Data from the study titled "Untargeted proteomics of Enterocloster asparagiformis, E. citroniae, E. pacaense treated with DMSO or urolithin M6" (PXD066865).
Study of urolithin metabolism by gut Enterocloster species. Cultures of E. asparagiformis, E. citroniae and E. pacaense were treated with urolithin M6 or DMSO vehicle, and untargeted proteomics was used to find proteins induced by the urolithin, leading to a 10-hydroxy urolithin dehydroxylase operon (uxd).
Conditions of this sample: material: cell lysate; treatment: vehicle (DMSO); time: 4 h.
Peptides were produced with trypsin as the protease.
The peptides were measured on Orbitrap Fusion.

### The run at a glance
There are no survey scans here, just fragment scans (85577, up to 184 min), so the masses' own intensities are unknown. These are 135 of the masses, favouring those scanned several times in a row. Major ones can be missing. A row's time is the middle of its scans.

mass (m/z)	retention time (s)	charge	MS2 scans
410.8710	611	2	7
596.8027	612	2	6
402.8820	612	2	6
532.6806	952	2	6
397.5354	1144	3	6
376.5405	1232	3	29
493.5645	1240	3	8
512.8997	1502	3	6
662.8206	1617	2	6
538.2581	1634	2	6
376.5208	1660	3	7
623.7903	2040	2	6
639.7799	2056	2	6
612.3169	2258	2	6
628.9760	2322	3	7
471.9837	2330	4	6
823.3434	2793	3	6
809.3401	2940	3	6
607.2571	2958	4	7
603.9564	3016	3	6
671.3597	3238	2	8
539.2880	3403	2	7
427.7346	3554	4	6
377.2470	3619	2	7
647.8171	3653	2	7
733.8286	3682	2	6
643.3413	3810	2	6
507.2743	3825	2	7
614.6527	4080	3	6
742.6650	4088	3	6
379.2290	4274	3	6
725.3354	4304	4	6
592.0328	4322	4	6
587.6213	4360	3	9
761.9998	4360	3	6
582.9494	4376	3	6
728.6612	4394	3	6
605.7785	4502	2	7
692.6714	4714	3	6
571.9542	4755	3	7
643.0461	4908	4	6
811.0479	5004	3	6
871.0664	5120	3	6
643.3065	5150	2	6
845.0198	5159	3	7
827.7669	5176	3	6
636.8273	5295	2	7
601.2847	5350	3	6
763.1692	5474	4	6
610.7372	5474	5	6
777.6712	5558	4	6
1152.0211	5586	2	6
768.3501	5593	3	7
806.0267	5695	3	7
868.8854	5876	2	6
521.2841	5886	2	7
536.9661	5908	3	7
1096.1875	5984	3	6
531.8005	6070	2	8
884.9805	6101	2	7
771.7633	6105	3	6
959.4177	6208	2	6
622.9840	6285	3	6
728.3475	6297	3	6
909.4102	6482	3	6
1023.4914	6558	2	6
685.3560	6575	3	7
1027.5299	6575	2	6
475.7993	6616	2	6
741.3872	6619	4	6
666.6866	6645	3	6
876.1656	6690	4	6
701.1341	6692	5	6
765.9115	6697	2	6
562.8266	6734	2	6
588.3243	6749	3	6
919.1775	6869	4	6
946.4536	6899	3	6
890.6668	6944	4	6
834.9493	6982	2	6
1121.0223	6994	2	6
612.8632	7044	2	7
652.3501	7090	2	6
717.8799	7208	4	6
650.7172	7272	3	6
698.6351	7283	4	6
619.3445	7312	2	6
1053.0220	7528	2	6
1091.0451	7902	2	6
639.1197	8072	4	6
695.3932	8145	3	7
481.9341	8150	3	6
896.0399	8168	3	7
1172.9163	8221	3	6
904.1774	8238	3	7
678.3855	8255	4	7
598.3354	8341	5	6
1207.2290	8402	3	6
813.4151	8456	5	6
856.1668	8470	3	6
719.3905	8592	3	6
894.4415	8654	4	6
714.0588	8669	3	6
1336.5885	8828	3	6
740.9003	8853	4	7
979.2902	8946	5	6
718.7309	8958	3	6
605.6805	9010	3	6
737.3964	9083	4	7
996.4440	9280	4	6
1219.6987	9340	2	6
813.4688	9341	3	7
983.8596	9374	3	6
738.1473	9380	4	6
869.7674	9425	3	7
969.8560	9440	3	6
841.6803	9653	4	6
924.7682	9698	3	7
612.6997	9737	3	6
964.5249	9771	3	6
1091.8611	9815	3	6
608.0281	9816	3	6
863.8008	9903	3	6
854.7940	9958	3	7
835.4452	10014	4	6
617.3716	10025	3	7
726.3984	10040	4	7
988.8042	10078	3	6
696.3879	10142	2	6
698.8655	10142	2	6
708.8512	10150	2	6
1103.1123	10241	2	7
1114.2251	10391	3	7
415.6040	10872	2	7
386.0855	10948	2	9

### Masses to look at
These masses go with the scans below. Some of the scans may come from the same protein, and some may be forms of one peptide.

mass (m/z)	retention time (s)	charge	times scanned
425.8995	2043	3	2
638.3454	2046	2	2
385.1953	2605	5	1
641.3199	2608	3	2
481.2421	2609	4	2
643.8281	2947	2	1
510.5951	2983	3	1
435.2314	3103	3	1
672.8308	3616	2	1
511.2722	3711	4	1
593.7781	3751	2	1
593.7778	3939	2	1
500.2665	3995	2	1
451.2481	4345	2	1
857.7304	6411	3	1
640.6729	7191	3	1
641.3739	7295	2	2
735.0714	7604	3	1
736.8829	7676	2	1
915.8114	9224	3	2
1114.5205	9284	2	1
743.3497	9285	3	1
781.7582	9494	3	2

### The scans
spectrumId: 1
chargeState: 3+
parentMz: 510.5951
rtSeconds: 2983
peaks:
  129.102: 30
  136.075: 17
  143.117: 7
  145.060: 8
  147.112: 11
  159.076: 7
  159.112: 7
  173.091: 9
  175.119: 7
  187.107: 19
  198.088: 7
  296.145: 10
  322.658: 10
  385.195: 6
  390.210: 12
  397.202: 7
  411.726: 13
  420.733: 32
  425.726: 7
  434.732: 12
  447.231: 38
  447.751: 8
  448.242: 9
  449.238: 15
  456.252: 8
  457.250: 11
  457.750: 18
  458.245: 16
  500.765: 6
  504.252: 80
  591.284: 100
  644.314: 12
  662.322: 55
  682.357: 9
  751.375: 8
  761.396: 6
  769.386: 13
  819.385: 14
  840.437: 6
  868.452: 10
Putative peptide: GKK(cm)YFSVASGGGTGR (confidence 35%) / GK(cm)KYFSVASGGGTGR (confidence 35%)
Same sequence; the site is what is uncertain.
Annotated peaks for the leading candidate: 136.08 [imm. Y] | 145.06 [SG internal] | 159.08 [AS internal] | 159.11 [SV-CO internal] | 175.12 [y1] | 187.11 [SV internal] | 296.15 [y7++] | 322.66 [y8-H2O++] | 385.20 [b6++] | 390.21 [y4] | 425.73 [b7-H2O++] | 434.73 [b7++] | 447.23 [y5] | 504.25 [y6] | 591.28 [y7] | 644.31 [y8-H2O] | 662.32 [y8] | 682.36 [b5] | 751.38 [b6-H2O] | 761.40 [y9] | 769.39 [b6] | 868.45 [b7]

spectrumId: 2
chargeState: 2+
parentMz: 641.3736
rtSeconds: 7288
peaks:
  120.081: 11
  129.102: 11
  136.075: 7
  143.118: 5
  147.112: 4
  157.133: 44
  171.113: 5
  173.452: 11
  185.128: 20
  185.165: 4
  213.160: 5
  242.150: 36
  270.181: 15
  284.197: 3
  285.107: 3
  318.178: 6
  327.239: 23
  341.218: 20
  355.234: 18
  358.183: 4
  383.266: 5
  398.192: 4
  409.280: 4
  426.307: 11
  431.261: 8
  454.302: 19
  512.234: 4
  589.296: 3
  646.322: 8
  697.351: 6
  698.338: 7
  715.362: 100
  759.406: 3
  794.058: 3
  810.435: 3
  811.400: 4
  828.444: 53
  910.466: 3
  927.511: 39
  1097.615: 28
Putative peptide: QIVLLHTAAGMK (confidence 40%)
Annotated peaks: 129.10 [y1-H2O] | 147.11 [y1] | 185.17 [IV-CO internal] | 213.16 [IV internal] | 242.15 [b2] | 341.22 [b3] | 358.18 [y7++] | 426.31 [a4] | 454.30 [b4] | 697.35 [y7-H2O] | 698.34 [y7-NH3] | 715.36 [y7] | 810.44 [y8-H2O] | 828.44 [y8]

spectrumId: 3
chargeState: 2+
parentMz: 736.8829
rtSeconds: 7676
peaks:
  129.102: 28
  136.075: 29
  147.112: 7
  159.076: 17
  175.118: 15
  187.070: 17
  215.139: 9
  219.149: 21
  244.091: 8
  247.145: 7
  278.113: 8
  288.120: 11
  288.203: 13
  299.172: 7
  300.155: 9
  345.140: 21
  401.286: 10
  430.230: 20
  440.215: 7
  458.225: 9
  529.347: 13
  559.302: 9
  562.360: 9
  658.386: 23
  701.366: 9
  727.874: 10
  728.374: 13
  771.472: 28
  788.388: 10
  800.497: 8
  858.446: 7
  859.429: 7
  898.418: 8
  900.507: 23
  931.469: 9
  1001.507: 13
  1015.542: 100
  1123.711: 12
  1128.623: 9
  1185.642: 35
Putative peptide: TGEGIDELEQILR (confidence 99%)
Annotated peaks: 159.08 [b2] | 175.12 [y1] | 187.07 [GE internal] | 244.09 [GEG internal] | 288.12 [b3] | 288.20 [y2] | 300.16 [EGI internal] | 345.14 [b4] | 401.29 [y3] | 430.23 [a5] | 440.22 [b5-H2O] | 458.23 [b5] | 529.35 [y4] | 658.39 [y5] | 727.87 [p-H2O++] | 728.37 [p-NH3++] | 771.47 [y6] | 900.51 [y7] | 1015.54 [y8] | 1128.62 [y9] | 1185.64 [y10]

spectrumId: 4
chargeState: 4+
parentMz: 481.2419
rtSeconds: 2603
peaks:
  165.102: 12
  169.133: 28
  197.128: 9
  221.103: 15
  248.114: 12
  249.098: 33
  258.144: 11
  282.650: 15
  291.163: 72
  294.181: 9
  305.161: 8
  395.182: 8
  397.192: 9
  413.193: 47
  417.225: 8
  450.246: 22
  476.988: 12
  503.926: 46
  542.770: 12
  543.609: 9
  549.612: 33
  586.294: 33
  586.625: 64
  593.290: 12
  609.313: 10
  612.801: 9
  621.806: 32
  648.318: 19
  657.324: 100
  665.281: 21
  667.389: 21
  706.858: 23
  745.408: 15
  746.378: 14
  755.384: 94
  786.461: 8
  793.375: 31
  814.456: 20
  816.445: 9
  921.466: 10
Putative peptide: FQHPVAGTYKKEC[+58.0055]VEK (confidence 90%)
Annotated peaks: 169.13 [PV-CO internal] | 197.13 [PV internal] | 258.14 [y2-H2O] | 305.16 [b5++] | 395.18 [b3-H2O] | 397.19 [y6++] | 413.19 [b3] | 476.99 [p-NH3++++] | 503.93 [y13+++] | 542.77 [y8++] | 593.29 [y9++] | 609.31 [b5] | 612.80 [y10-H2O++] | 621.81 [y10++] | 648.32 [y11-H2O++] | 657.32 [y11++] | 665.28 [y5] | 706.86 [y12++] | 746.38 [y13-H2O++] | 755.38 [y13++] | 793.38 [y6] | 921.47 [y7]

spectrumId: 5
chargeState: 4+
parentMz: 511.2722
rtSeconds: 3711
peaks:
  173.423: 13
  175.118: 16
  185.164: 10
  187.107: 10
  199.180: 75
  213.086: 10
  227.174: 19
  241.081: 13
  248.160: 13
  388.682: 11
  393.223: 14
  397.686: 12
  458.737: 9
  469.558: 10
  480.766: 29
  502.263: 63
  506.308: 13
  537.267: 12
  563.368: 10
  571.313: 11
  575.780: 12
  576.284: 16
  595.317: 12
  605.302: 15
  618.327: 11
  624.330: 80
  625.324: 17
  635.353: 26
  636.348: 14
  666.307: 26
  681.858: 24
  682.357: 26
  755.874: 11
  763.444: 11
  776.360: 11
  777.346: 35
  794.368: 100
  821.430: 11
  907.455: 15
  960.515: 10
Putative peptide: unidentified

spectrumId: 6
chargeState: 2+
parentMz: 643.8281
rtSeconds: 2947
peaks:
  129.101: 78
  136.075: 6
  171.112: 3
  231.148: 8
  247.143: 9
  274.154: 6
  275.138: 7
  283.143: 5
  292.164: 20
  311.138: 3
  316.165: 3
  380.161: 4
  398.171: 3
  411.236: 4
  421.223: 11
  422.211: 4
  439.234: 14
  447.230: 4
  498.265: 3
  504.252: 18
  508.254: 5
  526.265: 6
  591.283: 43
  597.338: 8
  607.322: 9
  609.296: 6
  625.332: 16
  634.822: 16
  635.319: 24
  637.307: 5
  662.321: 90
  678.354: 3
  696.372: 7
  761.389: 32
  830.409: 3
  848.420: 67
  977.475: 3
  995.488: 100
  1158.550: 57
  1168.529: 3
Putative peptide: KYFSVASGGGTGR (confidence 99%)
Annotated peaks: 136.08 [imm. Y] | 171.11 [VA internal] | 274.15 [b2-H2O] | 275.14 [b2-NH3] | 283.14 [YF-CO internal] | 292.16 [b2] | 311.14 [YF internal] | 316.17 [y3-NH3] | 380.16 [YFS-H2O internal] | 398.17 [YFS internal] | 411.24 [a3] | 421.22 [b3-H2O] | 439.23 [b3] | 447.23 [y5] | 504.25 [y6] | 508.25 [b4-H2O] | 526.27 [b4] | 591.28 [y7] | 597.34 [a5] | 607.32 [b5-H2O] | 625.33 [b5] | 634.82 [p-H2O++] | 635.32 [p-NH3++] | 662.32 [y8] | 678.35 [b6-H2O] | 696.37 [b6] | 761.39 [y9] | 830.41 [y10-H2O] | 848.42 [y10] | 977.48 [y11-H2O] | 995.49 [y11] | 1158.55 [y12]

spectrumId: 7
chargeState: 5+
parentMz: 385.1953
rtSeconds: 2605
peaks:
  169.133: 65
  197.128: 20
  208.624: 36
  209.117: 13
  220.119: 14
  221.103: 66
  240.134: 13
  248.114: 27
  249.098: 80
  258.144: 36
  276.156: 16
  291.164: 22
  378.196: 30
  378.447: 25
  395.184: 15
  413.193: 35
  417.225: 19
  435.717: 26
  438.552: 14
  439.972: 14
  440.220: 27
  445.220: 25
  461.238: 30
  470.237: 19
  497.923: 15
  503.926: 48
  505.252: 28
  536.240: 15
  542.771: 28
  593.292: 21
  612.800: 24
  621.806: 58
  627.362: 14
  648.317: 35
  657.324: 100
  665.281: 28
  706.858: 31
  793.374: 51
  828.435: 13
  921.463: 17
The same neutral mass as scan 4, at another charge and at about the same time. Recurring here: that scan's y6, y7, y8++, y9++, y10++, y11++, y12++ and y13+++.
Putative peptide: FQHPVAGTYKKEC[+58.0055]VEK (confidence 90%)
Annotated peaks: 169.13 [PV-CO internal] | 197.13 [PV internal] | 258.14 [y2-H2O] | 276.16 [y2] | 395.18 [b3-H2O] | 413.19 [b3] | 438.55 [y11+++] | 461.24 [y7++] | 503.93 [y13+++] | 536.24 [y4] | 542.77 [y8++] | 593.29 [y9++] | 612.80 [y10-H2O++] | 621.81 [y10++] | 648.32 [y11-H2O++] | 657.32 [y11++] | 665.28 [y5] | 706.86 [y12++] | 793.37 [y6] | 921.46 [y7]

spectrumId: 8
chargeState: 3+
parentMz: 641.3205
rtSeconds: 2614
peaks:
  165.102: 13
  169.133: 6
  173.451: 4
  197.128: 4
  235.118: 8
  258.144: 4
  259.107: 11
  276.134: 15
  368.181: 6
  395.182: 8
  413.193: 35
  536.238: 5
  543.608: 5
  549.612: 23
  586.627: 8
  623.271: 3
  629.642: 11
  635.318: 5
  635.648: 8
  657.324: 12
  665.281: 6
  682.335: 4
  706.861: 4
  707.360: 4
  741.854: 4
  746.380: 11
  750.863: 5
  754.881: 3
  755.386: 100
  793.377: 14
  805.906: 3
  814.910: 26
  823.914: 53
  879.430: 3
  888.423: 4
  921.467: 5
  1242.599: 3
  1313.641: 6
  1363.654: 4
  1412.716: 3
The same neutral mass as scan 7, in a different charge state and at about the same time. Recurring here: scan 7's b3, y4, y5, y6, y7, y11++ and y12++.
Putative peptide: FQHPVAGTYKKEC[+58.0055]VEK (confidence 90%)
Annotated peaks: 169.13 [PV-CO internal] | 197.13 [PV internal] | 235.12 [HP internal] | 258.14 [y2-H2O] | 259.11 [b2-NH3] | 276.13 [b2] | 395.18 [b3-H2O] | 413.19 [b3] | 536.24 [y4] | 549.61 [y14+++] | 635.32 [p-H2O+++] | 635.65 [p-NH3+++] | 657.32 [y11++] | 665.28 [y5] | 706.86 [y12++] | 707.36 [y12++ M+1] | 746.38 [y13-H2O++] | 755.39 [y13++] | 793.38 [y6] | 888.42 [b15++] | 921.47 [y7] | 1242.60 [y10] | 1313.64 [y11] | 1412.72 [y12]

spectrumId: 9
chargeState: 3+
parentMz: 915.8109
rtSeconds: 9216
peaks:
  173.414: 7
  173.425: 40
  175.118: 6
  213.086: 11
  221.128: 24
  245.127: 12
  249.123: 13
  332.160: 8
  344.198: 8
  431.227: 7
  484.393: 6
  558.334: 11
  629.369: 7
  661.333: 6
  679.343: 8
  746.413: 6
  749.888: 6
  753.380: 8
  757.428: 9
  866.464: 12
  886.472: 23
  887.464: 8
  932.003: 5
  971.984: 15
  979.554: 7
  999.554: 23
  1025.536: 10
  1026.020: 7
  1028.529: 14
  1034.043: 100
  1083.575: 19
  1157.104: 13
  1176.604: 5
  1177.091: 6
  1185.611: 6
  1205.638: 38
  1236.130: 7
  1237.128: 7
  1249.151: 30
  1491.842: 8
Putative peptide: TFSPFVPLSREEENIIEQAAQAIR (confidence 90%)
Annotated peaks: 175.12 [y1] | 221.13 [a2] | 245.13 [PF internal] | 249.12 [b2] | 332.16 [FSP internal] | 344.20 [PFV internal] | 431.23 [SPFV internal] | 558.33 [y5] | 629.37 [y6] | 661.33 [b6-H2O] | 679.34 [b6] | 757.43 [y7] | 886.47 [y8] | 999.55 [y9] | 1025.54 [y18-NH3++] | 1034.04 [y18++] | 1083.58 [y19++] | 1157.10 [y20++] | 1205.64 [y21++] | 1249.15 [y22++]

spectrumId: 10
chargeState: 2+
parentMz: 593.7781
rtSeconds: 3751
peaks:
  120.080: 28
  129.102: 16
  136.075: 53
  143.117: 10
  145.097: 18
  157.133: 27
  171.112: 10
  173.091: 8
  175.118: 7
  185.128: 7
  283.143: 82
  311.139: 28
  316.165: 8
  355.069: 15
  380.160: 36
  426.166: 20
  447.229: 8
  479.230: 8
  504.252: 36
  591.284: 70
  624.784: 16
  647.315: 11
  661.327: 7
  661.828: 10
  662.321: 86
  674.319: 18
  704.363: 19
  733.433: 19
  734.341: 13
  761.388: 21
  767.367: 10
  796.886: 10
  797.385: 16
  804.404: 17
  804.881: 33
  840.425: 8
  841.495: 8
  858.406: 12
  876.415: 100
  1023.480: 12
Relative to scan 6, the neutral mass is about 100.10 Da lighter. Shared peaks include that scan's y5, y6, y7, y8 and y9. Moved by the same mass: that scan's b4 to 426.17 (b3 here).
Putative peptide: YFS(fo)VASGGGTGR (confidence 90%)
Annotated peaks: 120.08 [imm. F] | 136.08 [imm. Y] | 143.12 [VA-CO internal] | 171.11 [VA internal] | 175.12 [y1] | 283.14 [a2] | 311.14 [b2] | 316.17 [y3-NH3] | 426.17 [b3] | 447.23 [y5] | 504.25 [y6] | 591.28 [y7] | 662.32 [y8] | 761.39 [y9] | 858.41 [y10-H2O] | 876.42 [y10] | 1023.48 [y11]

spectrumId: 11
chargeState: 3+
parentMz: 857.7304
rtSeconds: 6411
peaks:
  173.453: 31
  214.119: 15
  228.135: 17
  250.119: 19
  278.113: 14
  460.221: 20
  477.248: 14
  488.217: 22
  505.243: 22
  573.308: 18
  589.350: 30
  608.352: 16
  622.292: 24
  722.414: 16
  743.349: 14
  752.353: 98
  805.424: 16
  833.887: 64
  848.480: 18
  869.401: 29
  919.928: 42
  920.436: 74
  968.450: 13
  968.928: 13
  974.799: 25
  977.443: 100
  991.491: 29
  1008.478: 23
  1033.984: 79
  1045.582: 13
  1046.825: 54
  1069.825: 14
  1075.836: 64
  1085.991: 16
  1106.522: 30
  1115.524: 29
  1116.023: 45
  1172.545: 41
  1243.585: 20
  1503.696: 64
Putative peptide: AGVNYIDTAYPYHDGESEPFLGR (confidence 99%)
Annotated peaks: 214.12 [VN internal] | 228.14 [b3] | 250.12 [NY-CO internal] | 278.11 [NY internal] | 477.25 [a5] | 488.22 [b5-NH3] | 505.24 [b5] | 589.35 [y5] | 622.29 [y11++] | 743.35 [y13-H2O++] | 752.35 [y13++] | 805.42 [y7] | 833.89 [y14++] | 869.40 [y15++] | 919.93 [y16++] | 920.44 [y16++ M+1] | 968.45 [y17-H2O++] | 968.93 [y17-NH3++] | 977.44 [y17++] | 991.49 [y9] | 1033.98 [y18++] | 1106.52 [y10] | 1115.52 [y19++] | 1116.02 [y19++ M+1] | 1172.55 [y20++] | 1243.59 [y11] | 1503.70 [y13]

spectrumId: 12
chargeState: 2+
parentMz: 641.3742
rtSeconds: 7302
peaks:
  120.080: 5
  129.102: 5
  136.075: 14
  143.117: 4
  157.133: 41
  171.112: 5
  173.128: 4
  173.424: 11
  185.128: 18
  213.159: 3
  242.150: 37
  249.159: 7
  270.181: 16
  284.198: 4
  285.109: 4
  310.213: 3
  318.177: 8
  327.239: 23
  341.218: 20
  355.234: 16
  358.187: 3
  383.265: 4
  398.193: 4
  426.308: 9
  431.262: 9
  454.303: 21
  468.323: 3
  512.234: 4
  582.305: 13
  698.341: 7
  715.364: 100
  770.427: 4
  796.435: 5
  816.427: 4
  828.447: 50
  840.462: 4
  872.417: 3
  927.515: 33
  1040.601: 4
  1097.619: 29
Putative peptide: no peptide assigned

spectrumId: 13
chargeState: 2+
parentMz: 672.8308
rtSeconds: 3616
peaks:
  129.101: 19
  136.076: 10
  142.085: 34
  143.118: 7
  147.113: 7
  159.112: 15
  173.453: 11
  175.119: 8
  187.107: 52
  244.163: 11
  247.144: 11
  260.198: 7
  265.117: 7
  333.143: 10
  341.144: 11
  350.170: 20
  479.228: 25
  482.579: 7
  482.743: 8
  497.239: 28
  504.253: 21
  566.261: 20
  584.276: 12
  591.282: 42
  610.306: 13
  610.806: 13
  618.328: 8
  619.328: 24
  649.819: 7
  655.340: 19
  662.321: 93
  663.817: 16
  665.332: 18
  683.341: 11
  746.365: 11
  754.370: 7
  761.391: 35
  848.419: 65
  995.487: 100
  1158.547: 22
Compared with scan 6, the neutral mass is about 58.01 Da heavier. Shared peaks include that scan's y6, y7, y8, y9, y10, y11 and y12. Moved by the same mass: that scan's b2 to 350.17, b3 to 497.24, b4 to 584.28, b5 to 683.34, b6 to 754.37.
Putative peptide: K(cm)YFSVASGGGTGR (confidence 75%)
Annotated peaks: 136.08 [imm. Y] | 159.11 [a1] | 175.12 [y1] | 187.11 [SV internal] | 333.14 [b2-NH3] | 350.17 [b2] | 479.23 [b3-H2O] | 497.24 [b3] | 504.25 [y6] | 566.26 [b4-H2O] | 584.28 [b4] | 591.28 [y7] | 655.34 [a5] | 662.32 [y8] | 663.82 [p-H2O++] | 665.33 [b5-H2O] | 683.34 [b5] | 754.37 [b6] | 761.39 [y9] | 848.42 [y10] | 995.49 [y11] | 1158.55 [y12]

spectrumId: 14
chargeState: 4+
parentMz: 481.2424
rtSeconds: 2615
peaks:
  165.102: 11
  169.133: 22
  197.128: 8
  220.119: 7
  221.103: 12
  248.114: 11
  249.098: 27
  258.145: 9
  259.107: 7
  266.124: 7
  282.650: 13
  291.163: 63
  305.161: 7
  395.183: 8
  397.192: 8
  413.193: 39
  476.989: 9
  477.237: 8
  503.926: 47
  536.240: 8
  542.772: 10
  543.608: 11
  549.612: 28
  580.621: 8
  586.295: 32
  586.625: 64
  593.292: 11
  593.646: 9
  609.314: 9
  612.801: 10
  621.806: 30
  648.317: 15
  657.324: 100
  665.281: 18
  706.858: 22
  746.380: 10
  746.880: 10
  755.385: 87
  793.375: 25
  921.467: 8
The same neutral mass as scan 7, at another charge and at about the same time. The peaks in common include that scan's y6, y7, y8++, y9++, y10++, y11++, y12++ and y13+++.
Putative peptide: FQHPVAGTYKKEC[+58.0055]VEK (confidence 90%)
Annotated peaks: 169.13 [PV-CO internal] | 197.13 [PV internal] | 258.15 [y2-H2O] | 259.11 [b2-NH3] | 266.12 [QH internal] | 305.16 [b5++] | 395.18 [b3-H2O] | 397.19 [y6++] | 413.19 [b3] | 476.99 [p-NH3++++] | 477.24 [p-NH3++++ M+1] | 503.93 [y13+++] | 536.24 [y4] | 542.77 [y8++] | 593.29 [y9++] | 609.31 [b5] | 612.80 [y10-H2O++] | 621.81 [y10++] | 648.32 [y11-H2O++] | 657.32 [y11++] | 665.28 [y5] | 706.86 [y12++] | 746.38 [y13-H2O++] | 746.88 [y13-H2O++ M+1] | 755.39 [y13++] | 793.38 [y6] | 921.47 [y7]

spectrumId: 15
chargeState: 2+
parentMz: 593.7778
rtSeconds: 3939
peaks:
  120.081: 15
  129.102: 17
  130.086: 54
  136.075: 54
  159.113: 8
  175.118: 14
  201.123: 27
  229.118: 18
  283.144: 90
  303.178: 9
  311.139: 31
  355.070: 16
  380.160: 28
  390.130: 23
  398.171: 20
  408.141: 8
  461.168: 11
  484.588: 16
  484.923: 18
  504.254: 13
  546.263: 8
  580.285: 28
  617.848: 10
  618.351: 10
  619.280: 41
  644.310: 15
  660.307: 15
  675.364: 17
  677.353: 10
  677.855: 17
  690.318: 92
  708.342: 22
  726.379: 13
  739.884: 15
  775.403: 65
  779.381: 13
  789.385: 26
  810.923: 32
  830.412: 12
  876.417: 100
The same precursor as scan 10, but 3 min later. A modification may sit on another residue here, which would move the fragments between the two sites. Shared peaks include that scan's b2, y1, y6 and y10.
Putative peptide: YFSVAS(fo)GGGTGR (confidence 90%)
Annotated peaks: 120.08 [imm. F] | 136.08 [imm. Y] | 175.12 [y1] | 283.14 [a2] | 311.14 [b2] | 380.16 [b3-H2O] | 398.17 [b3] | 504.25 [y6] | 619.28 [y7] | 690.32 [y8] | 789.39 [y9] | 876.42 [y10]

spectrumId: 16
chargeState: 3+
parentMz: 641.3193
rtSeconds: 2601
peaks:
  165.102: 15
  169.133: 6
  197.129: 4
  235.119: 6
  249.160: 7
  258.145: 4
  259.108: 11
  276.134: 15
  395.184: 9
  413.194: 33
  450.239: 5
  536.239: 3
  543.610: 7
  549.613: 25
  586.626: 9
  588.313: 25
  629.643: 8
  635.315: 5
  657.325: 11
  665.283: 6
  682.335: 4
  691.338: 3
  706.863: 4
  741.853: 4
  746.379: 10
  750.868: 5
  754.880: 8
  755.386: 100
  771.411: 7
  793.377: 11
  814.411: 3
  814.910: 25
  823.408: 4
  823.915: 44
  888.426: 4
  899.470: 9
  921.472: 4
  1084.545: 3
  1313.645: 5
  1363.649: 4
Same neutral mass as scan 4, at another charge and at about the same time. Shared peaks include scan 4's b3, y5, y6, y7, y11++, y12++ and y13++.
Putative peptide: FQHPVAGTYKKEC[+58.0055]VEK (confidence 90%)
Annotated peaks: 169.13 [PV-CO internal] | 197.13 [PV internal] | 235.12 [HP internal] | 258.15 [y2-H2O] | 259.11 [b2-NH3] | 276.13 [b2] | 395.18 [b3-H2O] | 413.19 [b3] | 536.24 [y4] | 549.61 [y14+++] | 635.32 [p-H2O+++] | 657.33 [y11++] | 665.28 [y5] | 706.86 [y12++] | 746.38 [y13-H2O++] | 755.39 [y13++] | 793.38 [y6] | 888.43 [b15++] | 921.47 [y7] | 1084.55 [y8] | 1313.65 [y11]

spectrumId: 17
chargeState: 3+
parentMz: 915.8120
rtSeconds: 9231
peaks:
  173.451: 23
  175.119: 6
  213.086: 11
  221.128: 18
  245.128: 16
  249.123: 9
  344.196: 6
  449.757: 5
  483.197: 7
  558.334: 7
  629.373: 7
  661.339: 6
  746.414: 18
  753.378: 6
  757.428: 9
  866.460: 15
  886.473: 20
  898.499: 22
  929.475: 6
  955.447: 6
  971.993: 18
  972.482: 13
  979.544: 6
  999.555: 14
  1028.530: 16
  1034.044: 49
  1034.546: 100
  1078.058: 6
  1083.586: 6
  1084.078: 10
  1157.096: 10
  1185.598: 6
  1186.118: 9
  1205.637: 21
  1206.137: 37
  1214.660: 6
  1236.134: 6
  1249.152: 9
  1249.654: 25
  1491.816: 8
The same precursor as scan 9 and at about the same time. The peaks in common include that scan's y6, y7, y8, y9, y18++, y19++, y21++ and y22++.
Putative peptide: TFSPFVPLSREEENIIEQAAQAIR (confidence 90%)
Annotated peaks: 175.12 [y1] | 221.13 [a2] | 249.12 [b2] | 344.20 [PFV internal] | 558.33 [y5] | 629.37 [y6] | 661.34 [b6-H2O] | 757.43 [y7] | 886.47 [y8] | 999.56 [y9] | 1034.04 [y18++] | 1034.55 [y18++ M+1] | 1083.59 [y19++] | 1205.64 [y21++] | 1206.14 [y21++ M+1] | 1249.15 [y22++] | 1249.65 [y22++ M+1]

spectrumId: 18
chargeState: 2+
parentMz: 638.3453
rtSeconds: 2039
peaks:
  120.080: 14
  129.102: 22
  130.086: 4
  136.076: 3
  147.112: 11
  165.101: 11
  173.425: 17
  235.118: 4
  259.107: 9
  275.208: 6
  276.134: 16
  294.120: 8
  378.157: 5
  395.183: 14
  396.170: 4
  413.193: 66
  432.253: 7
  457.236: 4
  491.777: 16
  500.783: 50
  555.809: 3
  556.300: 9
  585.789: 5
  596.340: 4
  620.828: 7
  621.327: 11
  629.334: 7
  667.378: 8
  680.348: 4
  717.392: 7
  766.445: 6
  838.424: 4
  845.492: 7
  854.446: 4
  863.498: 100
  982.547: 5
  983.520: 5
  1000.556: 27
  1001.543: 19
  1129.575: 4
Compared with scan 16, this peptide measures about 646.26 Da lighter. Shared peaks include that scan's b2 and b3. Moved by the same mass, divided by the ion's charge: scan 16's y6 to 147.11 (y1 here), y7 to 275.21 (y2 here), y11 to 667.38 (y6 here), y13++ to 432.25 (y8++ here).
Putative peptide: FQHPVAGTYKK (confidence 99%)
Annotated peaks: 120.08 [imm. F] | 129.10 [y1-H2O] | 130.09 [y1-NH3] | 136.08 [imm. Y] | 147.11 [y1] | 235.12 [HP internal] | 259.11 [b2-NH3] | 275.21 [y2] | 276.13 [b2] | 395.18 [b3-H2O] | 396.17 [b3-NH3] | 413.19 [b3] | 432.25 [y8++] | 491.78 [y9-H2O++] | 500.78 [y9++] | 555.81 [y10-H2O++] | 556.30 [y10-NH3++] | 596.34 [y5] | 629.33 [p-H2O++] | 667.38 [y6] | 680.35 [b6] | 766.45 [y7] | 838.42 [b8] | 845.49 [y8-H2O] | 863.50 [y8] | 982.55 [y9-H2O] | 983.52 [y9-NH3] | 1000.56 [y9] | 1129.58 [b10]

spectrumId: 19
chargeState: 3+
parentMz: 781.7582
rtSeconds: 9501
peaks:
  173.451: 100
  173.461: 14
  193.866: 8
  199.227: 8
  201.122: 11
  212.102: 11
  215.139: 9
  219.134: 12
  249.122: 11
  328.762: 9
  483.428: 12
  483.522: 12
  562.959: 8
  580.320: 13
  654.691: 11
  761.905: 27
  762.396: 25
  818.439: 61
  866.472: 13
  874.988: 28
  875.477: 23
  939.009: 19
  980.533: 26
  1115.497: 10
Putative peptide: LTPHLEKPSEVYQLIQTFLS (confidence 90%)
Annotated peaks: 201.12 [y2-H2O] | 215.14 [b2] | 219.13 [y2] | 249.12 [TF internal] | 761.91 [b13++] | 818.44 [b14++] | 866.47 [b15-NH3++] | 874.99 [b15++] | 939.01 [b16++] | 980.53 [b17-H2O++]

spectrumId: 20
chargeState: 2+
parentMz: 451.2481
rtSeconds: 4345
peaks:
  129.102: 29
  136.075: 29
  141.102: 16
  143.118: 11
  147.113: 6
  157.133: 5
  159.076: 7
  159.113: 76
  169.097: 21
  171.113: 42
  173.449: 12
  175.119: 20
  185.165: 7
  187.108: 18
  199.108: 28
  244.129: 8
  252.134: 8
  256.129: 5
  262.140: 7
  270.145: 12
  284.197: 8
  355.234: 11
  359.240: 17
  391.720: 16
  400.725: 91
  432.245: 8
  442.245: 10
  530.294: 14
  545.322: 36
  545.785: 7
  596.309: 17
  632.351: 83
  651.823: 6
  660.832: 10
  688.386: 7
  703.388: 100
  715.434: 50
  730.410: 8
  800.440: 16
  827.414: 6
Putative peptide: TPASWALR (confidence 99%)
Annotated peaks: 141.10 [PA-CO internal] | 159.08 [AS internal] | 169.10 [PA internal] | 171.11 [a2] | 175.12 [y1] | 199.11 [b2] | 252.13 [b3-H2O] | 256.13 [PAS internal] | 270.15 [b3] | 359.24 [y3] | 391.72 [y7-H2O++] | 400.73 [y7++] | 442.25 [p-H2O++] | 545.32 [y4] | 632.35 [y5] | 703.39 [y6] | 800.44 [y7]

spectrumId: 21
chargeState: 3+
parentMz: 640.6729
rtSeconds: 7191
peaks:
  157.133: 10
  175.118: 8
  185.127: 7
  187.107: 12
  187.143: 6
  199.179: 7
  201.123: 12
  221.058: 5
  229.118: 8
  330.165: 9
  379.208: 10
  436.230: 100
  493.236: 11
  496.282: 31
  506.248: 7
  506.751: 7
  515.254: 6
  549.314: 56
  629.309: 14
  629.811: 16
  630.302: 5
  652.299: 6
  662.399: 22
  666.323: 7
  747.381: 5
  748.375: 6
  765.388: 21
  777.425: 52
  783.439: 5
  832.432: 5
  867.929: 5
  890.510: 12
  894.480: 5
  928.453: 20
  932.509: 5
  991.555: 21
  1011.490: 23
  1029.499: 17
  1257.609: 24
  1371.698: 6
Putative peptide: LAENHTVYTIDLLGFGR picked at isotope +1 (confidence 99%)
Annotated peaks: 157.13 [a2] | 175.12 [y1] | 185.13 [b2] | 201.12 [TV internal] | 229.12 [ID internal] | 330.17 [TID internal] | 379.21 [y3] | 436.23 [y4] | 496.28 [y9++] | 506.25 [b9-H2O++] | 506.75 [b9-H2O++ M+1] | 515.25 [b9++] | 549.31 [y5] | 629.31 [b11++] | 629.81 [b11++ M+1] | 662.40 [y6] | 666.32 [b6] | 747.38 [b7-H2O] | 765.39 [b7] | 777.43 [y7] | 890.51 [y8] | 928.45 [b8] | 991.56 [y9] | 1011.49 [b9-H2O] | 1029.50 [b9] | 1257.61 [b11]

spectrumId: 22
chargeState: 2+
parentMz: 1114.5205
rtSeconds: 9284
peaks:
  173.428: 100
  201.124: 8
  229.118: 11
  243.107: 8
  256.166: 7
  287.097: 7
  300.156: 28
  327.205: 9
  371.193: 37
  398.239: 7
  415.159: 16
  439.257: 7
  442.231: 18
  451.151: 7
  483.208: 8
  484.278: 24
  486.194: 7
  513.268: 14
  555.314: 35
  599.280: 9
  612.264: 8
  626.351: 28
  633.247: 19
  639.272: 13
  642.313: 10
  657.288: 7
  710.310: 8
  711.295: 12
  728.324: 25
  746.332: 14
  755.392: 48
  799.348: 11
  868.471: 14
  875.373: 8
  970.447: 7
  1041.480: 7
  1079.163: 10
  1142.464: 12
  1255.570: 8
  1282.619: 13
Putative peptide: DLAALAAELGDGNAAELGDGNAAE (confidence 99%)
Annotated peaks: 201.12 [a2] | 229.12 [b2] | 243.11 [GNA internal] | 256.17 [LAA internal] | 287.10 [DGN internal] | 300.16 [b3] | 327.21 [AALA internal] | 371.19 [b4] | 484.28 [b5] | 555.31 [b6] | 626.35 [b7] | 633.25 [y7] | 728.32 [y8-H2O] | 746.33 [y8] | 755.39 [b8] | 868.47 [b9] | 875.37 [y9] | 1282.62 [b14]

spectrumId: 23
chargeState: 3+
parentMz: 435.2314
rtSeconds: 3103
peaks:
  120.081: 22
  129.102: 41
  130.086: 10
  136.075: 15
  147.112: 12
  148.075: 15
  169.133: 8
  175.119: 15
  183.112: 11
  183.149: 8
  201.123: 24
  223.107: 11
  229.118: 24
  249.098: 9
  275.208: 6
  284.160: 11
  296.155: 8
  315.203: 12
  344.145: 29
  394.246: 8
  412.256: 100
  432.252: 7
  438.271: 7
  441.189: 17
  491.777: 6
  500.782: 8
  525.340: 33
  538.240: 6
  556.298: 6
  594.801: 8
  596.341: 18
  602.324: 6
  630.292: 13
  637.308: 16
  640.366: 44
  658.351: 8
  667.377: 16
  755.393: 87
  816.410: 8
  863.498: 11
Relative to scan 18, the neutral mass is about 28.00 Da heavier. Recurring here: scan 18's y1, y2, y5, y6, y8, y8++ and y9++. Shifted by that mass: scan 18's b3 to 441.19.
Putative peptide: (fo)-FQHPVAGTYKK (confidence 80%)
Annotated peaks: 120.08 [imm. F] | 129.10 [y1-H2O] | 130.09 [y1-NH3] | 136.08 [imm. Y] | 147.11 [y1] | 148.08 [a1] | 275.21 [y2] | 432.25 [y8++] | 438.27 [y3] | 441.19 [b3] | 491.78 [y9-H2O++] | 500.78 [y9++] | 538.24 [b4] | 556.30 [y10-NH3++] | 596.34 [y5] | 637.31 [b5] | 667.38 [y6] | 863.50 [y8]

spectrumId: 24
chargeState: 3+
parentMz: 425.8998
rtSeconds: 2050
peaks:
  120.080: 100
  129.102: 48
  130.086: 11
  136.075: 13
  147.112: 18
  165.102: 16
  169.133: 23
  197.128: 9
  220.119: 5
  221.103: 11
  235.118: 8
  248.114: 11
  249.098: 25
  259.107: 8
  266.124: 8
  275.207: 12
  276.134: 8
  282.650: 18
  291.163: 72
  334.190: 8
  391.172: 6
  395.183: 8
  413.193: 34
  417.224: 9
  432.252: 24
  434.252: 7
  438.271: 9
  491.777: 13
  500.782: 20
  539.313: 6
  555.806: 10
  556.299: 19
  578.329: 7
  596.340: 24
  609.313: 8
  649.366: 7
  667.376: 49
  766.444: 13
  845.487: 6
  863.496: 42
Same neutral mass as scan 18, at another charge and at about the same time. Shared peaks include that scan's y1, y2, y5, y6, y7, y8, y8++ and y9++.
Putative peptide: FQHPVAGTYKK (confidence 99%)
Annotated peaks: 120.08 [imm. F] | 129.10 [y1-H2O] | 130.09 [y1-NH3] | 136.08 [imm. Y] | 147.11 [y1] | 169.13 [PV-CO internal] | 197.13 [PV internal] | 235.12 [HP internal] | 259.11 [b2-NH3] | 266.12 [QH internal] | 275.21 [y2] | 276.13 [b2] | 334.19 [y6++] | 395.18 [b3-H2O] | 413.19 [b3] | 432.25 [y8++] | 438.27 [y3] | 491.78 [y9-H2O++] | 500.78 [y9++] | 539.31 [y4] | 555.81 [y10-H2O++] | 556.30 [y10-NH3++] | 578.33 [y5-H2O] | 596.34 [y5] | 609.31 [b5] | 649.37 [y6-H2O] | 667.38 [y6] | 766.44 [y7] | 845.49 [y8-H2O] | 863.50 [y8]

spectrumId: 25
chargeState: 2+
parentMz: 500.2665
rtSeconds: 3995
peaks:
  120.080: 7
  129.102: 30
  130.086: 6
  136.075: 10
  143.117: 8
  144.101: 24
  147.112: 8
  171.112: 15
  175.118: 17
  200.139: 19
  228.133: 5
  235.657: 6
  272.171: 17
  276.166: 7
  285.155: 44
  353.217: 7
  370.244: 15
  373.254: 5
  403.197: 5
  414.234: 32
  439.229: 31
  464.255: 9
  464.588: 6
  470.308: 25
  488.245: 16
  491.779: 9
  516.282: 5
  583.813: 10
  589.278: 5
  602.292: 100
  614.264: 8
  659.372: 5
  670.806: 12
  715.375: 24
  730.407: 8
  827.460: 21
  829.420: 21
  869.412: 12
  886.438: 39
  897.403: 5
Putative peptide: LGNIYYTR (confidence 99%)
Annotated peaks: 136.08 [imm. Y] | 143.12 [a2] | 171.11 [b2] | 175.12 [y1] | 200.14 [NI-CO internal] | 228.13 [NI internal] | 276.17 [y2] | 285.16 [b3] | 439.23 [y3] | 602.29 [y4] | 715.38 [y5] | 829.42 [y6] | 869.41 [y7-NH3] | 886.44 [y7]

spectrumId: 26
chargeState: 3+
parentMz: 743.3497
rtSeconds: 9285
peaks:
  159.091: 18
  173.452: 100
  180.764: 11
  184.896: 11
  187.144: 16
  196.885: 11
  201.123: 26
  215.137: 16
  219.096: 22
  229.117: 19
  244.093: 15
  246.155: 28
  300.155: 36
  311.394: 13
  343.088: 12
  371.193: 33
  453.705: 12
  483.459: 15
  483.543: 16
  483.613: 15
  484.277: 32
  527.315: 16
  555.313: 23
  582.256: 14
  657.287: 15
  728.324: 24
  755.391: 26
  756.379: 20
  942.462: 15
The same neutral mass as scan 22, at another charge and at about the same time. Recurring here: that scan's b2, b3, b4, b5, b6 and b8.
Putative peptide: DLAALAAELGDGNAAELGDGNAAE (confidence 90%)
Annotated peaks: 201.12 [a2] | 219.10 [y2] | 229.12 [b2] | 300.16 [b3] | 371.19 [b4] | 484.28 [b5] | 527.32 [a6] | 555.31 [b6] | 728.32 [y8-H2O] | 755.39 [b8]

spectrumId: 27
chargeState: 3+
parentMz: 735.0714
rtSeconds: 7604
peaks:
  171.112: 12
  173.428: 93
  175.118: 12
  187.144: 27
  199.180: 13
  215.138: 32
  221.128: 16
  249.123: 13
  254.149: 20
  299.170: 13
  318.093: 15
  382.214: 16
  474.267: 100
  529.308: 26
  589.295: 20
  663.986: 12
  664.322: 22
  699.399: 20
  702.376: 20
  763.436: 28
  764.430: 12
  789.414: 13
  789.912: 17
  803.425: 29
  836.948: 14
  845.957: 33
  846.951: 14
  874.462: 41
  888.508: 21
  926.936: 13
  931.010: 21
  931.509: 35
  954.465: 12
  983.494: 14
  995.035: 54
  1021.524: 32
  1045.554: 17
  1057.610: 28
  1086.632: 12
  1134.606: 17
Putative peptide: LTGAGILAEDKLFATLDPTTR (confidence 99%)
Annotated peaks: 171.11 [GI internal] | 175.12 [y1] | 187.14 [a2] | 215.14 [b2] | 254.15 [b3-H2O] | 299.17 [GAGI internal] | 382.21 [b5-H2O] | 474.27 [y4] | 589.30 [y5] | 702.38 [y6] | 789.41 [y14++] | 789.91 [y14++ M+1] | 803.43 [y7] | 836.95 [y15-H2O++] | 845.96 [y15++] | 874.46 [y8] | 931.01 [y17++] | 931.51 [y17++ M+1] | 995.04 [y19++] | 1021.52 [y9] | 1045.55 [y20++] | 1134.61 [y10]

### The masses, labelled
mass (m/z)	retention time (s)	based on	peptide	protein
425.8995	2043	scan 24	FQHPVAGTYKK	GGGtGRT protein (A0A3E2V281)
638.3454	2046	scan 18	FQHPVAGTYKK	GGGtGRT protein (A0A3E2V281)
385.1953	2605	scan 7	FQHPVAGTYKKEC[+58.0055]VEK	GGGtGRT protein (A0A3E2V281)
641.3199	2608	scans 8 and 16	FQHPVAGTYKKEC[+58.0055]VEK	GGGtGRT protein (A0A3E2V281)
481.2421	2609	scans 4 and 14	FQHPVAGTYKKEC[+58.0055]VEK	GGGtGRT protein (A0A3E2V281)
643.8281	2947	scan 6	KYFSVASGGGTGR	GGGtGRT protein (A0A3E2V281)
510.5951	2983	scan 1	GKK(cm)YFSVASGGGTGR (only a guess)	GGGtGRT protein (A0A3E2V281), if the peptide is right
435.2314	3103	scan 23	(fo)-FQHPVAGTYKK (uncertain)	GGGtGRT protein (A0A3E2V281), if the peptide is right
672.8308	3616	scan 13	K(cm)YFSVASGGGTGR (uncertain)	GGGtGRT protein (A0A3E2V281), if the peptide is right
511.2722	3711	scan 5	no label	-
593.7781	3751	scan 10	YFS(fo)VASGGGTGR	GGGtGRT protein (A0A3E2V281)
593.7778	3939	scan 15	YFSVAS(fo)GGGTGR	GGGtGRT protein (A0A3E2V281)
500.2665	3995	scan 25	LGNIYYTR	Alpha/beta hydrolase (A0A3E2V1U2)
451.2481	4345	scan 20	TPASWALR	Aldo/keto reductase (A0ABV1D3T4)
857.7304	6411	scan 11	AGVNYIDTAYPYHDGESEPFLGR	Aldo/keto reductase (A0ABV1D3T4)
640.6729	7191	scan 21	LAENHTVYTIDLLGFGR picked at isotope +1	Alpha/beta hydrolase (A0A3E2V1U2)
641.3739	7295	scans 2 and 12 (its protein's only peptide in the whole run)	QIVLLHTAAGMK (only a guess)	RNA polymerase sigma factor (A0ABV1D983), if the peptide is right (rests on one peptide)
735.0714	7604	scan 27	LTGAGILAEDKLFATLDPTTR	hflX
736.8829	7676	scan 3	TGEGIDELEQILR	hflX
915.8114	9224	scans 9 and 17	TFSPFVPLSREEENIIEQAAQAIR	Aldo/keto reductase (A0ABV1D3T4)
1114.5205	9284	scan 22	DLAALAAELGDGNAAELGDGNAAE	Aldo/keto reductase (A0ABV1D3T4)
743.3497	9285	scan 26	DLAALAAELGDGNAAELGDGNAAE	Aldo/keto reductase (A0ABV1D3T4)
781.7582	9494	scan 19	LTPHLEKPSEVYQLIQTFLS	Alpha/beta hydrolase (A0A3E2V1U2)

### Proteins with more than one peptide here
- Scans 3 and 27: 2 peptides of GTPase HflX (hflX, A0ABV1D7A0, Enterocloster hominis). These scans cover residues 221-241 and 354-366 of its 427 residues.
- Scans 4, 6, 7, 8, 10, 14, 15, 16, 18 and 24: 4 peptides of GGGtGRT protein (ABID13_005588, A0A3E2V281, Enterocloster citroniae). These scans cover residues 234-249 and 252-264 of its 336 residues. Scans 1, 13 and 23 may belong here too.
- Scans 9, 11, 17, 20, 22 and 26: 4 peptides of Aldo/keto reductase (WMQ36_06590, A0ABV1D3T4, Enterocloster hominis). These scans cover residues 48-70, 231-238, 265-288 and 365-388 of its 388 residues.
- Scans 19, 21 and 25: 3 peptides of Alpha/beta hydrolase (ABID13_005352, A0A3E2V1U2, Enterocloster citroniae). These scans cover residues 50-57, 86-102 and 297-316 of its 316 residues.